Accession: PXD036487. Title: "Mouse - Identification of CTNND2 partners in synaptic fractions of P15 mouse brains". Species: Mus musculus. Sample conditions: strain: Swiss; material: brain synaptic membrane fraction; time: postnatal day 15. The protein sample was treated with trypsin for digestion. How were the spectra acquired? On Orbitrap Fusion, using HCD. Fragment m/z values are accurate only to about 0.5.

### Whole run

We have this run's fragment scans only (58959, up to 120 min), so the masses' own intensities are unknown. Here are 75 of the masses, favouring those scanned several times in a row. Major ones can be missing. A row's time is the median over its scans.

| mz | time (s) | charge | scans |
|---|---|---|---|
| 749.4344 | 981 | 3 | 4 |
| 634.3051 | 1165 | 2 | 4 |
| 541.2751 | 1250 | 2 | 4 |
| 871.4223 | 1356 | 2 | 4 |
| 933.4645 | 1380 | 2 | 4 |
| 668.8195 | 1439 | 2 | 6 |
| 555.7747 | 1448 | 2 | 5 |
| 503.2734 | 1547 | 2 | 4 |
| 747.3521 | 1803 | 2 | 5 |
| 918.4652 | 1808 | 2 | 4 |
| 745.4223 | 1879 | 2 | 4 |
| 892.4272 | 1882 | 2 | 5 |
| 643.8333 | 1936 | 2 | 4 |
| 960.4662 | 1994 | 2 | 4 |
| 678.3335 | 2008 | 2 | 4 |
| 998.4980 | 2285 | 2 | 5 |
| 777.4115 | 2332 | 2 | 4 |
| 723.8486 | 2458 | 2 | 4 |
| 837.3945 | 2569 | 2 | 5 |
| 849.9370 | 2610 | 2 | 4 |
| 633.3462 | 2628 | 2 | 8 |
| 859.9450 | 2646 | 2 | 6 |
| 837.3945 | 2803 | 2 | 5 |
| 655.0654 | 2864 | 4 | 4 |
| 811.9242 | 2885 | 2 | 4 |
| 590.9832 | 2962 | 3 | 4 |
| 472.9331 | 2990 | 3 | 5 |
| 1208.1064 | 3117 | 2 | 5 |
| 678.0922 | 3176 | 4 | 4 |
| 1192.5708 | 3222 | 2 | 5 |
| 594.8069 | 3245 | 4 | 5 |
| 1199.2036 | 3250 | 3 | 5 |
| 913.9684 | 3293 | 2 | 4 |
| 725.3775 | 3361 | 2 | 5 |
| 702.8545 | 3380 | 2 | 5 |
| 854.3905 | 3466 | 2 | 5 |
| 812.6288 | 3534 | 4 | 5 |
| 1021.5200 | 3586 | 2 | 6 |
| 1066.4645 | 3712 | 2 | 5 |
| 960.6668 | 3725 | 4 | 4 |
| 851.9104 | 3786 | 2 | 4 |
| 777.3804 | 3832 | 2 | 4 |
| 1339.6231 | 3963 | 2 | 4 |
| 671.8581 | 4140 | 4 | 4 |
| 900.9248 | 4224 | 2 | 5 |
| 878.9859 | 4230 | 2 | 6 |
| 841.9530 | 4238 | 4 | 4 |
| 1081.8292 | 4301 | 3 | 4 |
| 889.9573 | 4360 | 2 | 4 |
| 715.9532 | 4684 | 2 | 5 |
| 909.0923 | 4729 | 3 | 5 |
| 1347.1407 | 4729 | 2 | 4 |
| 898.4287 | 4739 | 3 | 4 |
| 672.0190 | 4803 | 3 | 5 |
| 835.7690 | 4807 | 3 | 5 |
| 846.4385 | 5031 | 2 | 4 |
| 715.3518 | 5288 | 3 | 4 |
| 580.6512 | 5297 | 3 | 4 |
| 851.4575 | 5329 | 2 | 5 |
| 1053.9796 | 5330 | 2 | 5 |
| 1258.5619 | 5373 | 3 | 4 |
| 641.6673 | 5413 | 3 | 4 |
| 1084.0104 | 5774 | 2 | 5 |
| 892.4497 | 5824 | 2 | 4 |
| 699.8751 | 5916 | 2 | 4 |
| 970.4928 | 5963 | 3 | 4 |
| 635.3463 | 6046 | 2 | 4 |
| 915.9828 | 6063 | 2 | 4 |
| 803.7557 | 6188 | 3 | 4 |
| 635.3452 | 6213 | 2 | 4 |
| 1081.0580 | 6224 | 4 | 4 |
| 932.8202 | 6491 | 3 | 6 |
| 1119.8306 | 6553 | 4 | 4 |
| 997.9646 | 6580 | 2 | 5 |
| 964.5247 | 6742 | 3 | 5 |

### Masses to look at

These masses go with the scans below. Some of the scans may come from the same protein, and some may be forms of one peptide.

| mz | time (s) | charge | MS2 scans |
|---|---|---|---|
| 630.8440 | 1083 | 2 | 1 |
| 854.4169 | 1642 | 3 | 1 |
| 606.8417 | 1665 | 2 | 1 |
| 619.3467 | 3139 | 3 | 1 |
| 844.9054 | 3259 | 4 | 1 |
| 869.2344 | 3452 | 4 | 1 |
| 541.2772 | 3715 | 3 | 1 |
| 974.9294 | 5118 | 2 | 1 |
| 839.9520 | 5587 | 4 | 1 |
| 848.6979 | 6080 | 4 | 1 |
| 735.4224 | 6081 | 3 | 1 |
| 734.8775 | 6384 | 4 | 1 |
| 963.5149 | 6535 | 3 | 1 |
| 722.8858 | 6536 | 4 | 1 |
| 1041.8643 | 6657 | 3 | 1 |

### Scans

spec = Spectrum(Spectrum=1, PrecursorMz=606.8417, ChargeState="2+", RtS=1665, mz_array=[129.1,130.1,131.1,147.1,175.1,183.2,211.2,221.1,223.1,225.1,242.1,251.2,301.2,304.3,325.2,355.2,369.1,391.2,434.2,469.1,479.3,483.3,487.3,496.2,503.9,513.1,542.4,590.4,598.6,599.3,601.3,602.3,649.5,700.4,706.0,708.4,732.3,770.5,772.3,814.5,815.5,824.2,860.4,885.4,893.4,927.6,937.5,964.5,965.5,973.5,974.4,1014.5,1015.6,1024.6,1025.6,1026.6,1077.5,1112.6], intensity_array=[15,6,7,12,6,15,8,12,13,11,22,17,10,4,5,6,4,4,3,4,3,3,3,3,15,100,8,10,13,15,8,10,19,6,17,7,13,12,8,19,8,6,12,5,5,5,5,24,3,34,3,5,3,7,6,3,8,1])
Top hit: GMPINGTLKPGK
Confidence: secure, 99%
Runners-up: none
Protein: Vacuolar protein sorting 13D (Vps13d, B1ART2)
Ion assignments: y1-H2O at 129.1, y1 at 147.1, y3 at 301.2, b5-NH3 at 496.2, y10-H2O^2 at 503.9, y10^2 or b5 at 513.1, y5 at 542.4, y7 at 700.4, y8 at 814.5, y8 M+1 at 815.5, y9 at 927.6, y10 at 1024.6

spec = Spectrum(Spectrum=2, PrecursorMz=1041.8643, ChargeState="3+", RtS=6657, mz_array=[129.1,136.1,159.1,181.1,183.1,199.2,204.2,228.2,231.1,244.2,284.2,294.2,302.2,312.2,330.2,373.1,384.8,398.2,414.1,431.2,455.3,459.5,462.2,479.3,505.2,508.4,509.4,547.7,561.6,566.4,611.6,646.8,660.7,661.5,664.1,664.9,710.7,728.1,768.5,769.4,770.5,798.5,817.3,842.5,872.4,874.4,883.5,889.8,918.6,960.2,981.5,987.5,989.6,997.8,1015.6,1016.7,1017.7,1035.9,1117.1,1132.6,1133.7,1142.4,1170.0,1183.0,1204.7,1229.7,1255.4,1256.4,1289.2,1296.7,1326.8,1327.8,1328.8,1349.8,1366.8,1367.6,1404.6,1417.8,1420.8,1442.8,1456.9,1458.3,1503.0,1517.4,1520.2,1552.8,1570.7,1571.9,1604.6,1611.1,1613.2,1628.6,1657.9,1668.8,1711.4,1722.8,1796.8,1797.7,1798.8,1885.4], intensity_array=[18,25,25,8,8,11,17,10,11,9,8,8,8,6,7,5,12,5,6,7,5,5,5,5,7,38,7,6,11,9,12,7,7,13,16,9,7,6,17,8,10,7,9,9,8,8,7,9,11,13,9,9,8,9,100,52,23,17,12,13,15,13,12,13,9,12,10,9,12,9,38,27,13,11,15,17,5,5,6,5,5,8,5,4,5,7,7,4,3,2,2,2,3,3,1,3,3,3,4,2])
Top hit: TEVKPMMSLDYAWDEPTLPPFITLTVK with an M+1 precursor
Confidence: secure, 99%
Runners-up: none
Protein: Vacuolar protein sorting 13D (Vps13d, B1ART2)
Ion assignments: y1-H2O at 129.1, imm Y at 136.1, imm W at 159.1, y2-H2O at 228.2, b2 at 231.1, a3 at 302.2, b3-H2O at 312.2, b3 at 330.2, y9^2 at 508.4, y12^2 at 664.1, b7 at 817.3, y8 at 918.6, y17-NH3^2 or y17-H2O^2 at 987.5, a9 or b17-NH3^2 at 989.6, b17^2 at 997.8, y9 at 1015.6, y9 M+1 at 1016.7, precursor-H2O^3 at 1035.9, b10 at 1132.6, y11 at 1229.7, y12 at 1326.8, y12 M+1 at 1327.8, b12 at 1366.8, b15 at 1796.8, b15 M+1 at 1797.7

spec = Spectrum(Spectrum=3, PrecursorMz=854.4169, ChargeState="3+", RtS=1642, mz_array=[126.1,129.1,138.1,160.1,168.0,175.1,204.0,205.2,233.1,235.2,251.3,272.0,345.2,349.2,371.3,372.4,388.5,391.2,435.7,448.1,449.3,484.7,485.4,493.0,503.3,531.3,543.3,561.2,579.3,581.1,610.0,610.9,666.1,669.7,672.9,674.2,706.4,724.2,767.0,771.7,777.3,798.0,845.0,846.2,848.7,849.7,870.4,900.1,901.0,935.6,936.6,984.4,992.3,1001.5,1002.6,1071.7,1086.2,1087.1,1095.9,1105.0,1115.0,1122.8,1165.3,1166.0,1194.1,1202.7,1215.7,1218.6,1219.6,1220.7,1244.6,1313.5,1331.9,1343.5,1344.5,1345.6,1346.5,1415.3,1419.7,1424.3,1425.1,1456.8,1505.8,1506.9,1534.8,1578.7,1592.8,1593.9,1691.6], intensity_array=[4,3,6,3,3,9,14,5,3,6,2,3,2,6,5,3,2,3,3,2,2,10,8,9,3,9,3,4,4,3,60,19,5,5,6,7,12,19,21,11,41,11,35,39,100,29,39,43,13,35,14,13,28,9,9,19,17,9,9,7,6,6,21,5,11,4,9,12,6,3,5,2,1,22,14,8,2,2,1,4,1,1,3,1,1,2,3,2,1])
Top hit: MTGTGMLAHEGSAVPHNPNKPSATR
Confidence: secure, 99%
Runners-up: none
Protein: Vacuolar protein sorting 13D (Vps13d, B1ART2)
Ion assignments: y1 at 175.1, b2 at 233.1, b3-H2O at 272.0, b4 at 391.2, y8^2 at 435.7, b5 at 448.1, y9^2 or y14^3 at 493.0, y5 at 531.3, y11^2 at 610.0, b7-H2O at 674.2, y15^2 at 767.0, y23^3 at 777.3, b17^2 at 846.2, precursor-H2O^3 at 848.7, y8 at 870.4, y17^2 at 900.1, y18^2 at 935.6, y9 at 984.4, y19^2 at 992.3, y21^2 at 1086.2, y23^2 at 1165.3, b24^2 at 1194.1, y24^2 at 1215.7, y11 at 1218.6, y11 M+1 at 1219.6, b13 at 1244.6, b14 at 1343.5, b14 M+1 at 1344.5

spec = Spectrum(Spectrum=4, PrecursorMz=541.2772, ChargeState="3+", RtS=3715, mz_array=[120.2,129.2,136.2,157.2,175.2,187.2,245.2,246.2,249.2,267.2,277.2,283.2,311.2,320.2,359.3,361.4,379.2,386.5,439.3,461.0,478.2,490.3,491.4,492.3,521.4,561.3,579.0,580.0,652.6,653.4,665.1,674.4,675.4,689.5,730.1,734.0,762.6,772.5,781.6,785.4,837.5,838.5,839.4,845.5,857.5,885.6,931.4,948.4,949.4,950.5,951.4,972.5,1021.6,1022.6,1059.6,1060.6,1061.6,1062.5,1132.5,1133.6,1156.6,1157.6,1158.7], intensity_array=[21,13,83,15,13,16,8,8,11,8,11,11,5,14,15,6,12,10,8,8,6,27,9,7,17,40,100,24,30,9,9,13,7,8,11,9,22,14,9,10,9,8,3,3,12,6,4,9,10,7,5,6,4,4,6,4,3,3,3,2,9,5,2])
Top hit: YNEGHALYLAMLAR
Confidence: secure, 99%
Runners-up: none
Protein: Ras-specific guanine nucleotide-releasing factor 2 (Rasgrf2, P70392)
Ion assignments: imm Y at 136.2, y1-H2O at 157.2, y1 at 175.2, y2 at 246.2, y3 at 359.3, a3 at 379.2, y4 at 490.3, y4 M+1 at 491.4, y5 at 561.3, y6 at 674.4, y6 M+1 at 675.4, y13^2 at 730.1, b7 at 785.4, y7 at 837.5, b8 at 948.4, y9 at 1021.6, b9 at 1061.6, b10 at 1132.5, b10 M+1 at 1133.6

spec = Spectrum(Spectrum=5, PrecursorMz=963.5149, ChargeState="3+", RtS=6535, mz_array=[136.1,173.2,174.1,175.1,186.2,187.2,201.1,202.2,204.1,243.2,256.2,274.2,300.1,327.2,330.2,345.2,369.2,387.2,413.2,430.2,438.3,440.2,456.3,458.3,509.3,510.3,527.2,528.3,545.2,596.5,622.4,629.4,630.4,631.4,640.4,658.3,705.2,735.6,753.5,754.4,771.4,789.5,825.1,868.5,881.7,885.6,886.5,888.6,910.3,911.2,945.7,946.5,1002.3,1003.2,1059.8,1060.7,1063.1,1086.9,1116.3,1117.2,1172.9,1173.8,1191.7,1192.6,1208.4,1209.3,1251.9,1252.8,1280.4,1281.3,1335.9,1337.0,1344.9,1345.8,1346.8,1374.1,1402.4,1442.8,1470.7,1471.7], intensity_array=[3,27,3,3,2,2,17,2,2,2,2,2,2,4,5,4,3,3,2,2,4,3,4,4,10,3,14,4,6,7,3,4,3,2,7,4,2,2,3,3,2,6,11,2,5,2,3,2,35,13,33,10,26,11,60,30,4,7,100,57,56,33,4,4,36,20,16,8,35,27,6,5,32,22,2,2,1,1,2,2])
Top hit: SIEGSAILDIAGLAAVTDNRYEPLMLR
Confidence: secure, 99%
Runners-up: none
Protein: Vacuolar protein sorting 13D (Vps13d, B1ART2)
Ion assignments: imm Y at 136.1, a2 at 173.2, b2 at 201.1, b3 at 330.2, b4-H2O at 369.2, b4 at 387.2, b6-H2O at 527.2, b6-H2O M+1 at 528.3, b6 at 545.2, y9^2 at 596.5, y5 at 629.4, b7-H2O at 640.4, b7 at 658.3, b8-H2O at 753.5, b8 at 771.4, y13^2 at 789.5, y14^2 at 825.1, b9-H2O at 868.5, y15^2 at 881.7, b9 at 886.5, y16^2 at 910.3, y17^2 at 945.7, y18^2 at 1002.3, y19^2 at 1059.8, y20^2 at 1116.3, y21^2 at 1172.9, y9 at 1191.7, y9 M+1 at 1192.6, y22^2 at 1208.4, y23^2 at 1251.9, y24^2 at 1280.4, y25^2 at 1344.9

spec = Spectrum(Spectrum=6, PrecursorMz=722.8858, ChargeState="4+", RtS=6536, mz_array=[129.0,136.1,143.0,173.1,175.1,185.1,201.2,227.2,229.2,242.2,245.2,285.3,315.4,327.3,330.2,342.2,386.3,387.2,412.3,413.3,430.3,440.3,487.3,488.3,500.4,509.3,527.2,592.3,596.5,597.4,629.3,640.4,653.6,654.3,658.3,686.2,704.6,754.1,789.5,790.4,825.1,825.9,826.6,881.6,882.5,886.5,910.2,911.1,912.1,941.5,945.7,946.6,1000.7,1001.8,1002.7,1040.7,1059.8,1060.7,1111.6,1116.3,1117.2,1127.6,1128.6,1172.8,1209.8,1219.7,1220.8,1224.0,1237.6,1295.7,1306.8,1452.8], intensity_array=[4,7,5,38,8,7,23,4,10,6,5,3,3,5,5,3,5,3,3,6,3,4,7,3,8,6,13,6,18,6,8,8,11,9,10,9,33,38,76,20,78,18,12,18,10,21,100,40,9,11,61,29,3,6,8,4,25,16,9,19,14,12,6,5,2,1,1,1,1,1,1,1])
The same neutral mass as scan 5, at another charge and at about the same time. Recurring here: that scan's y13^2, y14^2, y15^2, y16^2, y17^2, y19^2, y20^2 and y21^2.
Top hit: SIEGSAILDIAGLAAVTDNRYEPLMLR
Confidence: secure, 99%
Runners-up: none
Protein: Vacuolar protein sorting 13D (Vps13d, B1ART2)
Ion assignments: imm Y at 136.1, a2 at 173.1, y1 at 175.1, b2 at 201.2, y5^2 at 315.4, b3 at 330.2, b6-H2O at 527.2, y9^2 at 596.5, y5 at 629.3, b7-H2O at 640.4, b7 at 658.3, y11^2 at 704.6, y12^2 at 754.1, y13^2 at 789.5, y14^2 at 825.1, y15^2 at 881.6, b9 at 886.5, y16^2 at 910.2, y17^2 at 945.7, y19^2 at 1059.8, y20^2 at 1116.3, b12 at 1127.6, b12 M+1 at 1128.6, y21^2 at 1172.8, y10 at 1306.8

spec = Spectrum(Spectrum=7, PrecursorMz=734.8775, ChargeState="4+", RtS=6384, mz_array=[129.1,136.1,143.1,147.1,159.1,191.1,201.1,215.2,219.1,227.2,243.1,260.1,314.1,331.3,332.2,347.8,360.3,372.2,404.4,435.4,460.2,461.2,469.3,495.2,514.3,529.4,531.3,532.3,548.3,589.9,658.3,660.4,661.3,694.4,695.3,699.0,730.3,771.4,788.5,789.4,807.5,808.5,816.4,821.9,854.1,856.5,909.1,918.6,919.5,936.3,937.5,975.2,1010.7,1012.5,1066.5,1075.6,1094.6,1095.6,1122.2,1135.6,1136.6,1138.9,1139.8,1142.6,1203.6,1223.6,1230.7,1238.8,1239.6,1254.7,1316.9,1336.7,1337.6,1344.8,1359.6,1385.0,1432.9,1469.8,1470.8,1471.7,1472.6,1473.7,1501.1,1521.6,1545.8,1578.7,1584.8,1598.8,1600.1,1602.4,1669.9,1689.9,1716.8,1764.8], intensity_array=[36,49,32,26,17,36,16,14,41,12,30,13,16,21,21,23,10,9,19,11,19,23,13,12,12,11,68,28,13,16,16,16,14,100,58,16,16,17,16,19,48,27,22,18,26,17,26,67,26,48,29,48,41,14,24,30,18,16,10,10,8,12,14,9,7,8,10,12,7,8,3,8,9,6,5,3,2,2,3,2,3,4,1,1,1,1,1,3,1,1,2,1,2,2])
Top hit: SMLEAQQEALEELKLESAELYAEAIK
Confidence: secure, 99%
Runners-up: none
Protein: Large ribosomal subunit protein mL40 (Mrpl40, Q9Z2Q5)
Ion assignments: y1-H2O at 129.1, imm Y at 136.1, y1 at 147.1, a2 at 191.1, b2-H2O at 201.1, b2 at 219.1, y2 at 260.1, b3-H2O or y3-NH3 at 314.1, y3 at 331.3, b3 at 332.2, y6^2 at 347.8, y7^2 at 404.4, y4 at 460.2, b4 at 461.2, y5-NH3 or b5-H2O at 514.3, y5 at 531.3, b6 at 660.4, y6 at 694.4, y6 M+1 at 695.3, b7-NH3 at 771.4, b7 at 788.5, y14^2 or y7-H2O at 789.4, y7 at 807.5, y7 M+1 at 808.5, y15^2 at 854.1, y16^2 at 918.6, y8 at 936.3, y17^2 at 975.2, y18^2 at 1010.7, y19-NH3^2 or y19-H2O^2 at 1066.5, y10 at 1094.6, y10 M+1 at 1095.6, b20^2 at 1122.2, y11 at 1223.6, y22^2 at 1238.8, y12 at 1336.7, b12 at 1359.6, b13 at 1472.6

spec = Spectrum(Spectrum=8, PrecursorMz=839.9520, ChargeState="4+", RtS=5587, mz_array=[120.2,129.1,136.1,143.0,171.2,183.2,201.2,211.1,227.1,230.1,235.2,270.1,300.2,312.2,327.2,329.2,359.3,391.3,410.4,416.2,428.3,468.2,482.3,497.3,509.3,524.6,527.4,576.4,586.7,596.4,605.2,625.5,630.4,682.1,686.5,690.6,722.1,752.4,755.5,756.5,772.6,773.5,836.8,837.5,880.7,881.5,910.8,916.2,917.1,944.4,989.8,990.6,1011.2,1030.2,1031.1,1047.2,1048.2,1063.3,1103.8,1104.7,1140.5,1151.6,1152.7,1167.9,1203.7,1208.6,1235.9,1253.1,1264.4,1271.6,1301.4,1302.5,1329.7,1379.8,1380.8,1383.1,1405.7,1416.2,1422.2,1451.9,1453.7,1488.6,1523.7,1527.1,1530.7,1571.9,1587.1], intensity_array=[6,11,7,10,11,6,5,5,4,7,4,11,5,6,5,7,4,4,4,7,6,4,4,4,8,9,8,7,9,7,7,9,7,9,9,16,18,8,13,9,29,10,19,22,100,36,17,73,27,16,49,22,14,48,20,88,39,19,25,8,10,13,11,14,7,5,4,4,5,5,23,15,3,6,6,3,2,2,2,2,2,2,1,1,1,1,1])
Top hit: GLVGTVTKPVAGALDFASETAQAVRDTATLSGPR
Confidence: secure, 99%
Runners-up: none
Protein: Vacuolar protein sorting 13D (Vps13d, B1ART2)
Ion assignments: imm F at 120.2, a2 at 143.0, b2 at 171.2, b3 at 270.1, y3-NH3 at 312.2, b4 at 327.2, y3 at 329.2, b5-H2O at 410.4, y4 at 416.2, b5 at 428.3, b6-H2O at 509.3, b6 at 527.4, b13^2 at 576.4, y6 at 630.4, y13^2 at 686.5, b15^2 at 690.6, y14^2 at 722.1, y15^2 at 772.6, y17^2 at 880.7, y27^3 at 910.8, y18^2 at 916.2, y28^3 at 944.4, y19^2 at 989.8, y30^3 at 1011.2, y31^3 at 1030.2, y20^2 at 1047.2, y21^2 at 1103.8, b13 at 1151.6, b13 M+1 at 1152.7, y23^2 at 1167.9, y26^2 at 1301.4, b15 at 1379.8, b15 M+1 at 1380.8, b29-H2O^2 at 1405.7

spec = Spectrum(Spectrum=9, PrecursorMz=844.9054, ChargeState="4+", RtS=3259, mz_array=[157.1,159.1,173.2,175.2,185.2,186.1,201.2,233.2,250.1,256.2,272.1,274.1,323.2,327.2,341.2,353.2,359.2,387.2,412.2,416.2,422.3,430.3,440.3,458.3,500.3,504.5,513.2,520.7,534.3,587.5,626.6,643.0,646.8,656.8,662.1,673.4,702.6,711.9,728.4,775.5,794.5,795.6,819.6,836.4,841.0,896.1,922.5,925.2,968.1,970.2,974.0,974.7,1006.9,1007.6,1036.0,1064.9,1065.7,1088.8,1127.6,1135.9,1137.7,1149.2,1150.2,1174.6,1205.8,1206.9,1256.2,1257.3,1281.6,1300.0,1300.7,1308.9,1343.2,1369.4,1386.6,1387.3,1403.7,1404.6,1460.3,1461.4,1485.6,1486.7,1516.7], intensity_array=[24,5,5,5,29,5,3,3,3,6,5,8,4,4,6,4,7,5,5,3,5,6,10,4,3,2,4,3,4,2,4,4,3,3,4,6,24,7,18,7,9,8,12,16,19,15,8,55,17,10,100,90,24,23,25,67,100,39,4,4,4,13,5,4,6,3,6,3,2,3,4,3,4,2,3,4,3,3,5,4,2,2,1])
Top hit: LASSVFSSSTLETEHYPHPGGGGSSGSSGSLIQR
Confidence: secure, 99%
Runners-up: none
Protein: non-specific serine/threonine protein kinase (Ttbk1, A0A286YDE4)
Ion assignments: a2 or y1-H2O at 157.1, y1 at 175.2, b2 at 185.2, b3 at 272.1, b4-H2O at 341.2, b4 at 359.2, y3 at 416.2, b5-H2O at 440.3, b5 at 458.3, y6 at 673.4, y16^2 at 702.6, y18^2 at 819.6, y27^3 or b28-H2O^3 at 896.1, y28^3 at 925.2, y29-H2O^3 or y29-NH3^3 at 968.1, y29^3 at 974.0, y30^3 at 1006.9, b19^2 or y31^3 at 1036.0, b20^2 or y32^3 at 1064.9, y33^3 at 1088.8, y23^2 at 1149.2, y13-H2O at 1174.6, y24^2 at 1205.8, y25^2 at 1256.2, y27^2 at 1343.2, y16 at 1403.7, y16 M+1 at 1404.6, y29^2 at 1460.3

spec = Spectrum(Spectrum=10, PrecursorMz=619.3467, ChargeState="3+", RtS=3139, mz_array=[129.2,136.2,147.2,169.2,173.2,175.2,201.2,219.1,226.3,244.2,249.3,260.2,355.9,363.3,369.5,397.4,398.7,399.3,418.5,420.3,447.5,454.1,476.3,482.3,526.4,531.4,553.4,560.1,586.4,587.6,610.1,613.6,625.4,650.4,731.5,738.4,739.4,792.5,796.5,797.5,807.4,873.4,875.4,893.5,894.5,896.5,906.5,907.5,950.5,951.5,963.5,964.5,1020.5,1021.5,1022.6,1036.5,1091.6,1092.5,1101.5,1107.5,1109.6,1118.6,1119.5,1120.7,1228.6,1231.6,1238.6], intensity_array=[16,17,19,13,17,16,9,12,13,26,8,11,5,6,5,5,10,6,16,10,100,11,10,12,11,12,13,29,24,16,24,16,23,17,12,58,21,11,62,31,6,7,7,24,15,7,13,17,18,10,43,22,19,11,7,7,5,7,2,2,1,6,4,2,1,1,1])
Top hit: VTTHSVLPAGPPLGVGEPK
Confidence: secure, 99%
Runners-up: none
Protein: Neuronal tyrosine-phosphorylated phosphoinositide-3-kinase adapter 1 (Nyap1, Q6PFX7)
Ion assignments: y1-H2O at 129.2, y1 at 147.2, a2 at 173.2, b2 at 201.2, y2-H2O at 226.3, y2 at 244.2, y8^2 at 398.7, b8^2 at 418.5, y9^2 at 447.5, b9^2 at 454.1, b10^2 at 482.3, b5 at 526.4, y12^2 at 560.1, y6 at 586.4, precursor-H2O^3 at 613.6, b6 at 625.4, b7 at 738.4, b7 M+1 at 739.4, y8 at 796.5, y8 M+1 at 797.5, y9 at 893.5, y9 M+1 at 894.5, b9 at 906.5, y10 at 950.5, y10 M+1 at 951.5, b10 at 963.5, b10 M+1 at 964.5, y12 at 1118.6, y12 M+1 at 1119.5

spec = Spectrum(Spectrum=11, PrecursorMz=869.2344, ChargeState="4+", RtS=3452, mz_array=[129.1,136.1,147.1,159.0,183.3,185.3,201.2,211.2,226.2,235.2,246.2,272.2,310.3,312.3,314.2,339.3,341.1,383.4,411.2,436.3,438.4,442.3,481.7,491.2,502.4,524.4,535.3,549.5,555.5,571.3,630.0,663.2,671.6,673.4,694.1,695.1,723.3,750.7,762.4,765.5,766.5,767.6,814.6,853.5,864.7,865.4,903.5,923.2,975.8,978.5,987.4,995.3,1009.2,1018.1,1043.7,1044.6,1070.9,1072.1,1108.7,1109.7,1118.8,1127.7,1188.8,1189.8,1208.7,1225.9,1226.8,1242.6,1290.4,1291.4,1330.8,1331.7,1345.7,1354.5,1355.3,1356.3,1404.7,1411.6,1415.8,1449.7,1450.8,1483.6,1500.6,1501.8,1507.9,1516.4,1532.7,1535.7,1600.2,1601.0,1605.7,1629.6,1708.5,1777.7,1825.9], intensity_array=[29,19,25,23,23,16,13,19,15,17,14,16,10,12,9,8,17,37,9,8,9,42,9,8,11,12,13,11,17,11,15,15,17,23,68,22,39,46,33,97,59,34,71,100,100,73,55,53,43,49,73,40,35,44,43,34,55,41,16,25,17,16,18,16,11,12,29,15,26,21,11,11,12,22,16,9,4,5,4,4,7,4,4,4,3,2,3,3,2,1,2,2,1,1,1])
Top hit: VYWHREGTTQQLQTTSPKPLVQQPILPVVK with an M+2 precursor
Confidence: favoured, 80%
Runners-up: VYWHREGTTQ[Deamidated]QLQTTSPKPLVQQPILPVVK with an M+1 precursor [outside chance, 10%]; VYWHREGTTQQ[Deamidated]LQTTSPKPLVQQPILPVVK with an M+1 precursor [outside chance, 5%]
Protein: a variant or close relative of RNA-binding protein 26 (Rbm26, Q6NZN0)
Ion assignments (best match): y1-H2O at 129.1, imm Y at 136.1, y1 at 147.1, imm W at 159.0, a2 at 235.2, y2 at 246.2, y7^2 at 383.4, b6^2 at 436.3, y4 at 442.3, y5 at 555.5, b10^2 at 630.0, b11^2 at 694.1, b12^2 at 750.7, y7 at 765.5, y7 M+1 at 766.5, b13^2 at 814.6, b14^2 at 865.4, b23^3 at 903.5, y17^2 at 923.2, y18^2 at 987.4, y19^2 at 1043.7, y28^3 at 1070.9, b22^2 at 1290.4, y12 at 1330.8, y12 M+1 at 1331.7, b23^2 at 1354.5

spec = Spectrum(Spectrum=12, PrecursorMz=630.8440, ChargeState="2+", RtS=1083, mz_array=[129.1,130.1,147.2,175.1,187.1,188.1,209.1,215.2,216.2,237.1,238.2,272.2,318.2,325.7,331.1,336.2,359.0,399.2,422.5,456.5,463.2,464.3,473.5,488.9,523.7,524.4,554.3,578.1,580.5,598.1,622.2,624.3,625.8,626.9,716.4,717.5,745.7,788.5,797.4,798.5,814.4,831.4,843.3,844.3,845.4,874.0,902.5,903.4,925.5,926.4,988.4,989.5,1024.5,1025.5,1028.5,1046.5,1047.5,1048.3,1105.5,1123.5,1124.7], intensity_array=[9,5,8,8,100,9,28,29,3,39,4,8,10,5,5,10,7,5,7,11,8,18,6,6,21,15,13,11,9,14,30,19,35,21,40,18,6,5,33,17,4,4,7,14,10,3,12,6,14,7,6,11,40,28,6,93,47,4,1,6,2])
Top hit: TIGSGEPGVSTKK
Confidence: secure, 99%
Runners-up: none
Protein: RNA-binding protein 26 (Rbm26, Q6NZN0)
Ion assignments: y1-H2O at 129.1, y1 at 147.2, a2 at 187.1, b2 at 215.2, b3 at 272.2, a4 at 331.1, y4 at 463.2, y11^2 at 523.7, y12^2 at 580.5, precursor-H2O^2 at 622.2, b7-H2O at 624.3, y7 at 716.4, y7 M+1 at 717.5, y9 at 902.5, y9 M+1 at 903.4, y10 at 989.5, y11-H2O at 1028.5, y11 at 1046.5, y11 M+1 at 1047.5

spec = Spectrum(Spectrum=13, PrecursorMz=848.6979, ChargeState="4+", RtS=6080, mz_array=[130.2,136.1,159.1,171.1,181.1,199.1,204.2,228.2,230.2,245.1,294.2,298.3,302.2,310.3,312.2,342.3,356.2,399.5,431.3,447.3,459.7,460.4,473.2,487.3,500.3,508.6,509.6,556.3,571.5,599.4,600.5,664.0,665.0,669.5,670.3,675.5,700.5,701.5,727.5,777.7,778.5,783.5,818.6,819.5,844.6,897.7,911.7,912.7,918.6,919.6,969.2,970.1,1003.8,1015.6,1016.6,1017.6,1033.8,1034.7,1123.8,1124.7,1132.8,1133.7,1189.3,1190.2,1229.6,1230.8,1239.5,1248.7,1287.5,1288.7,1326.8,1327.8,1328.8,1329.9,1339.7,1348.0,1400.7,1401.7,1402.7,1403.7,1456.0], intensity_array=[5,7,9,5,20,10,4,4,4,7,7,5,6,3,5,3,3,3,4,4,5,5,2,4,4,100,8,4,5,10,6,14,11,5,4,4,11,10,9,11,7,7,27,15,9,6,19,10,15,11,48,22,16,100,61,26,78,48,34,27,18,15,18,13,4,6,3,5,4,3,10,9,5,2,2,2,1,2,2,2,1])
Top hit: LRTEVKPMMSLDYAWDEPTLPPFITLTVK
Confidence: probable, 90%
Runners-up: none
Protein: Vacuolar protein sorting 13D (Vps13d, B1ART2)
Ion assignments: imm Y at 136.1, imm W at 159.1, y2-H2O at 228.2, y4 at 460.4, b4 at 500.3, y9^2 at 508.6, b5 at 599.4, y12^2 at 664.0, b6 at 727.5, b14^2 at 818.6, precursor-H2O^4 at 844.6, b15^2 at 911.7, y8 at 918.6, b16^2 at 969.2, y9 at 1015.6, y9 M+1 at 1016.6, b17^2 at 1033.8, b19-H2O^2 at 1123.8, b19^2 at 1132.8, b20^2 at 1189.3, y11 at 1229.6, y12 at 1326.8, y12 M+1 at 1327.8, b12 at 1401.7, b12 M+1 at 1402.7, y13 at 1456.0

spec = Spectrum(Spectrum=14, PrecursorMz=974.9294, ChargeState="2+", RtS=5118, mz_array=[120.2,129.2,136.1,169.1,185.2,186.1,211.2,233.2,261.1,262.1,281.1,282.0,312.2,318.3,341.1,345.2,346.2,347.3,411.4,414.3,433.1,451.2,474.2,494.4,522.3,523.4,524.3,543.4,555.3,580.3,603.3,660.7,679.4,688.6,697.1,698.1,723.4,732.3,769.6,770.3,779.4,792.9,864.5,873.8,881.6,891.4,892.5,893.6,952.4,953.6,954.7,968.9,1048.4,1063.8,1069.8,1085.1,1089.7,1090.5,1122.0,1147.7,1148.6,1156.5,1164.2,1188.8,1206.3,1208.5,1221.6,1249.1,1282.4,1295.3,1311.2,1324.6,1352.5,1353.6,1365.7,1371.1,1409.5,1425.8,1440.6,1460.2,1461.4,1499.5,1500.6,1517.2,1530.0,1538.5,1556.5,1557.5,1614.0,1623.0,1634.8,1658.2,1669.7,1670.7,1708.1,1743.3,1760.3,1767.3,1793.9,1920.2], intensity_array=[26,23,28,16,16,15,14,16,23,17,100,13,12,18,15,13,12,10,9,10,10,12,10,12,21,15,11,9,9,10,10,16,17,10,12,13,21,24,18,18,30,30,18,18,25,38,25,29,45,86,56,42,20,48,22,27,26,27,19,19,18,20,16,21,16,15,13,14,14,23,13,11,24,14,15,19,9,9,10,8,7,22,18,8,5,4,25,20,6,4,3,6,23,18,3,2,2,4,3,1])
Top hit: unassigned

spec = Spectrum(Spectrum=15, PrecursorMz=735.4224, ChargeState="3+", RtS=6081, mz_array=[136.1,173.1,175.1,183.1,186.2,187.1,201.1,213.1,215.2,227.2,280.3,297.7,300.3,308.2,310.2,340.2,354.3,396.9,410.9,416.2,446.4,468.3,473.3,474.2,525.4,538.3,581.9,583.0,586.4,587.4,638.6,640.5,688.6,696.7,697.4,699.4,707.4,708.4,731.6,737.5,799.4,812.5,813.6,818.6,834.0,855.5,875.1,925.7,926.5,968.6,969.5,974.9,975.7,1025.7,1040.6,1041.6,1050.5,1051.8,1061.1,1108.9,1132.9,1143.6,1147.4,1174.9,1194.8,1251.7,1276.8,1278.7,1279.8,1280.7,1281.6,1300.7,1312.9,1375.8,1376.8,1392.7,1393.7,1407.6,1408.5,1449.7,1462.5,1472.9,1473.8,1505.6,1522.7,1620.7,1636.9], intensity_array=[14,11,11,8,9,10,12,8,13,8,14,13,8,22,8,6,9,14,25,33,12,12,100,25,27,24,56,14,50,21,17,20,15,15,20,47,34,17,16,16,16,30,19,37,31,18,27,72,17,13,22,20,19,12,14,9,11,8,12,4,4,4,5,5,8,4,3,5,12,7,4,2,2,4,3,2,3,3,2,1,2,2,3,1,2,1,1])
Top hit: ETPPLPPPPPAANLLLLGPSGR
Confidence: secure, 99%
Runners-up: none
Protein: Neuronal tyrosine-phosphorylated phosphoinositide-3-kinase adapter 1 (Nyap1, Q6PFX7)
Ion assignments: y1 at 175.1, b2-H2O or b4^2 at 213.1, a3 at 300.3, b3-H2O at 310.2, y4 at 416.2, y5 at 473.3, y5 M+1 at 474.2, b5 at 538.3, y6 at 586.4, y6 M+1 at 587.4, b13^2 at 640.5, y14^2 at 688.6, b14^2 at 697.4, y7 at 699.4, y8 at 812.5, y8 M+1 at 813.6, y17^2 at 834.0, y9 at 925.7, a13 at 1251.7, y13 at 1278.7, b13 at 1279.8, b13 M+1 at 1280.7, y14 at 1375.8, y14 M+1 at 1376.8, b14 at 1392.7, y15 at 1472.9

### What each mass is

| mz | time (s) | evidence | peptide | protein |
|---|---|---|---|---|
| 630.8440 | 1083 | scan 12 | TIGSGEPGVSTKK | Rbm26 |
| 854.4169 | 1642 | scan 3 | MTGTGMLAHEGSAVPHNPNKPSATR | Vps13d |
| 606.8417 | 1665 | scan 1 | GMPINGTLKPGK | Vps13d |
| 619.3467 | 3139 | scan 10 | VTTHSVLPAGPPLGVGEPK | Nyap1 |
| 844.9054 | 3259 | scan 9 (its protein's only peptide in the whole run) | LASSVFSSSTLETEHYPHPGGGGSSGSSGSLIQR | Ttbk1 (rests on one peptide) |
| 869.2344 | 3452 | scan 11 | VYWHREGTTQQLQTTSPKPLVQQPILPVVK with an M+2 precursor (uncertain) | a variant or close relative of Rbm26 |
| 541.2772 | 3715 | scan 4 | YNEGHALYLAMLAR | Rasgrf2 |
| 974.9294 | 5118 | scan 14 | unknown | - |
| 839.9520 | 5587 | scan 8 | GLVGTVTKPVAGALDFASETAQAVRDTATLSGPR | Vps13d |
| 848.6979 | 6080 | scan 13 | LRTEVKPMMSLDYAWDEPTLPPFITLTVK | Vps13d |
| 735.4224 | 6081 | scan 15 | ETPPLPPPPPAANLLLLGPSGR | Nyap1 |
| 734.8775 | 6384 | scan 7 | SMLEAQQEALEELKLESAELYAEAIK | Mrpl40 |
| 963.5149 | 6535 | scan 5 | SIEGSAILDIAGLAAVTDNRYEPLMLR | Vps13d |
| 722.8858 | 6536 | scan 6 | SIEGSAILDIAGLAAVTDNRYEPLMLR | Vps13d |
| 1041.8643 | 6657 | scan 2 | TEVKPMMSLDYAWDEPTLPPFITLTVK with an M+1 precursor | Vps13d |

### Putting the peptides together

- Scans 1, 2, 3, 5, 6, 8 and 13: 6 peptides of Vacuolar protein sorting 13D (Vps13d, B1ART2). These scans cover residues 3201-3212, 3540-3568, 3651-3702 and 4190-4223 of its 4390 residues.
- Scans 10 and 15: 2 peptides of Neuronal tyrosine-phosphorylated phosphoinositide-3-kinase adapter 1 (Nyap1, Q6PFX7). These scans cover residues 379-400 and 467-485 of its 833 residues.
- Scans 11 and 12: 2 peptides of RNA-binding protein 26 (Rbm26, Q6NZN0) or of its close relatives.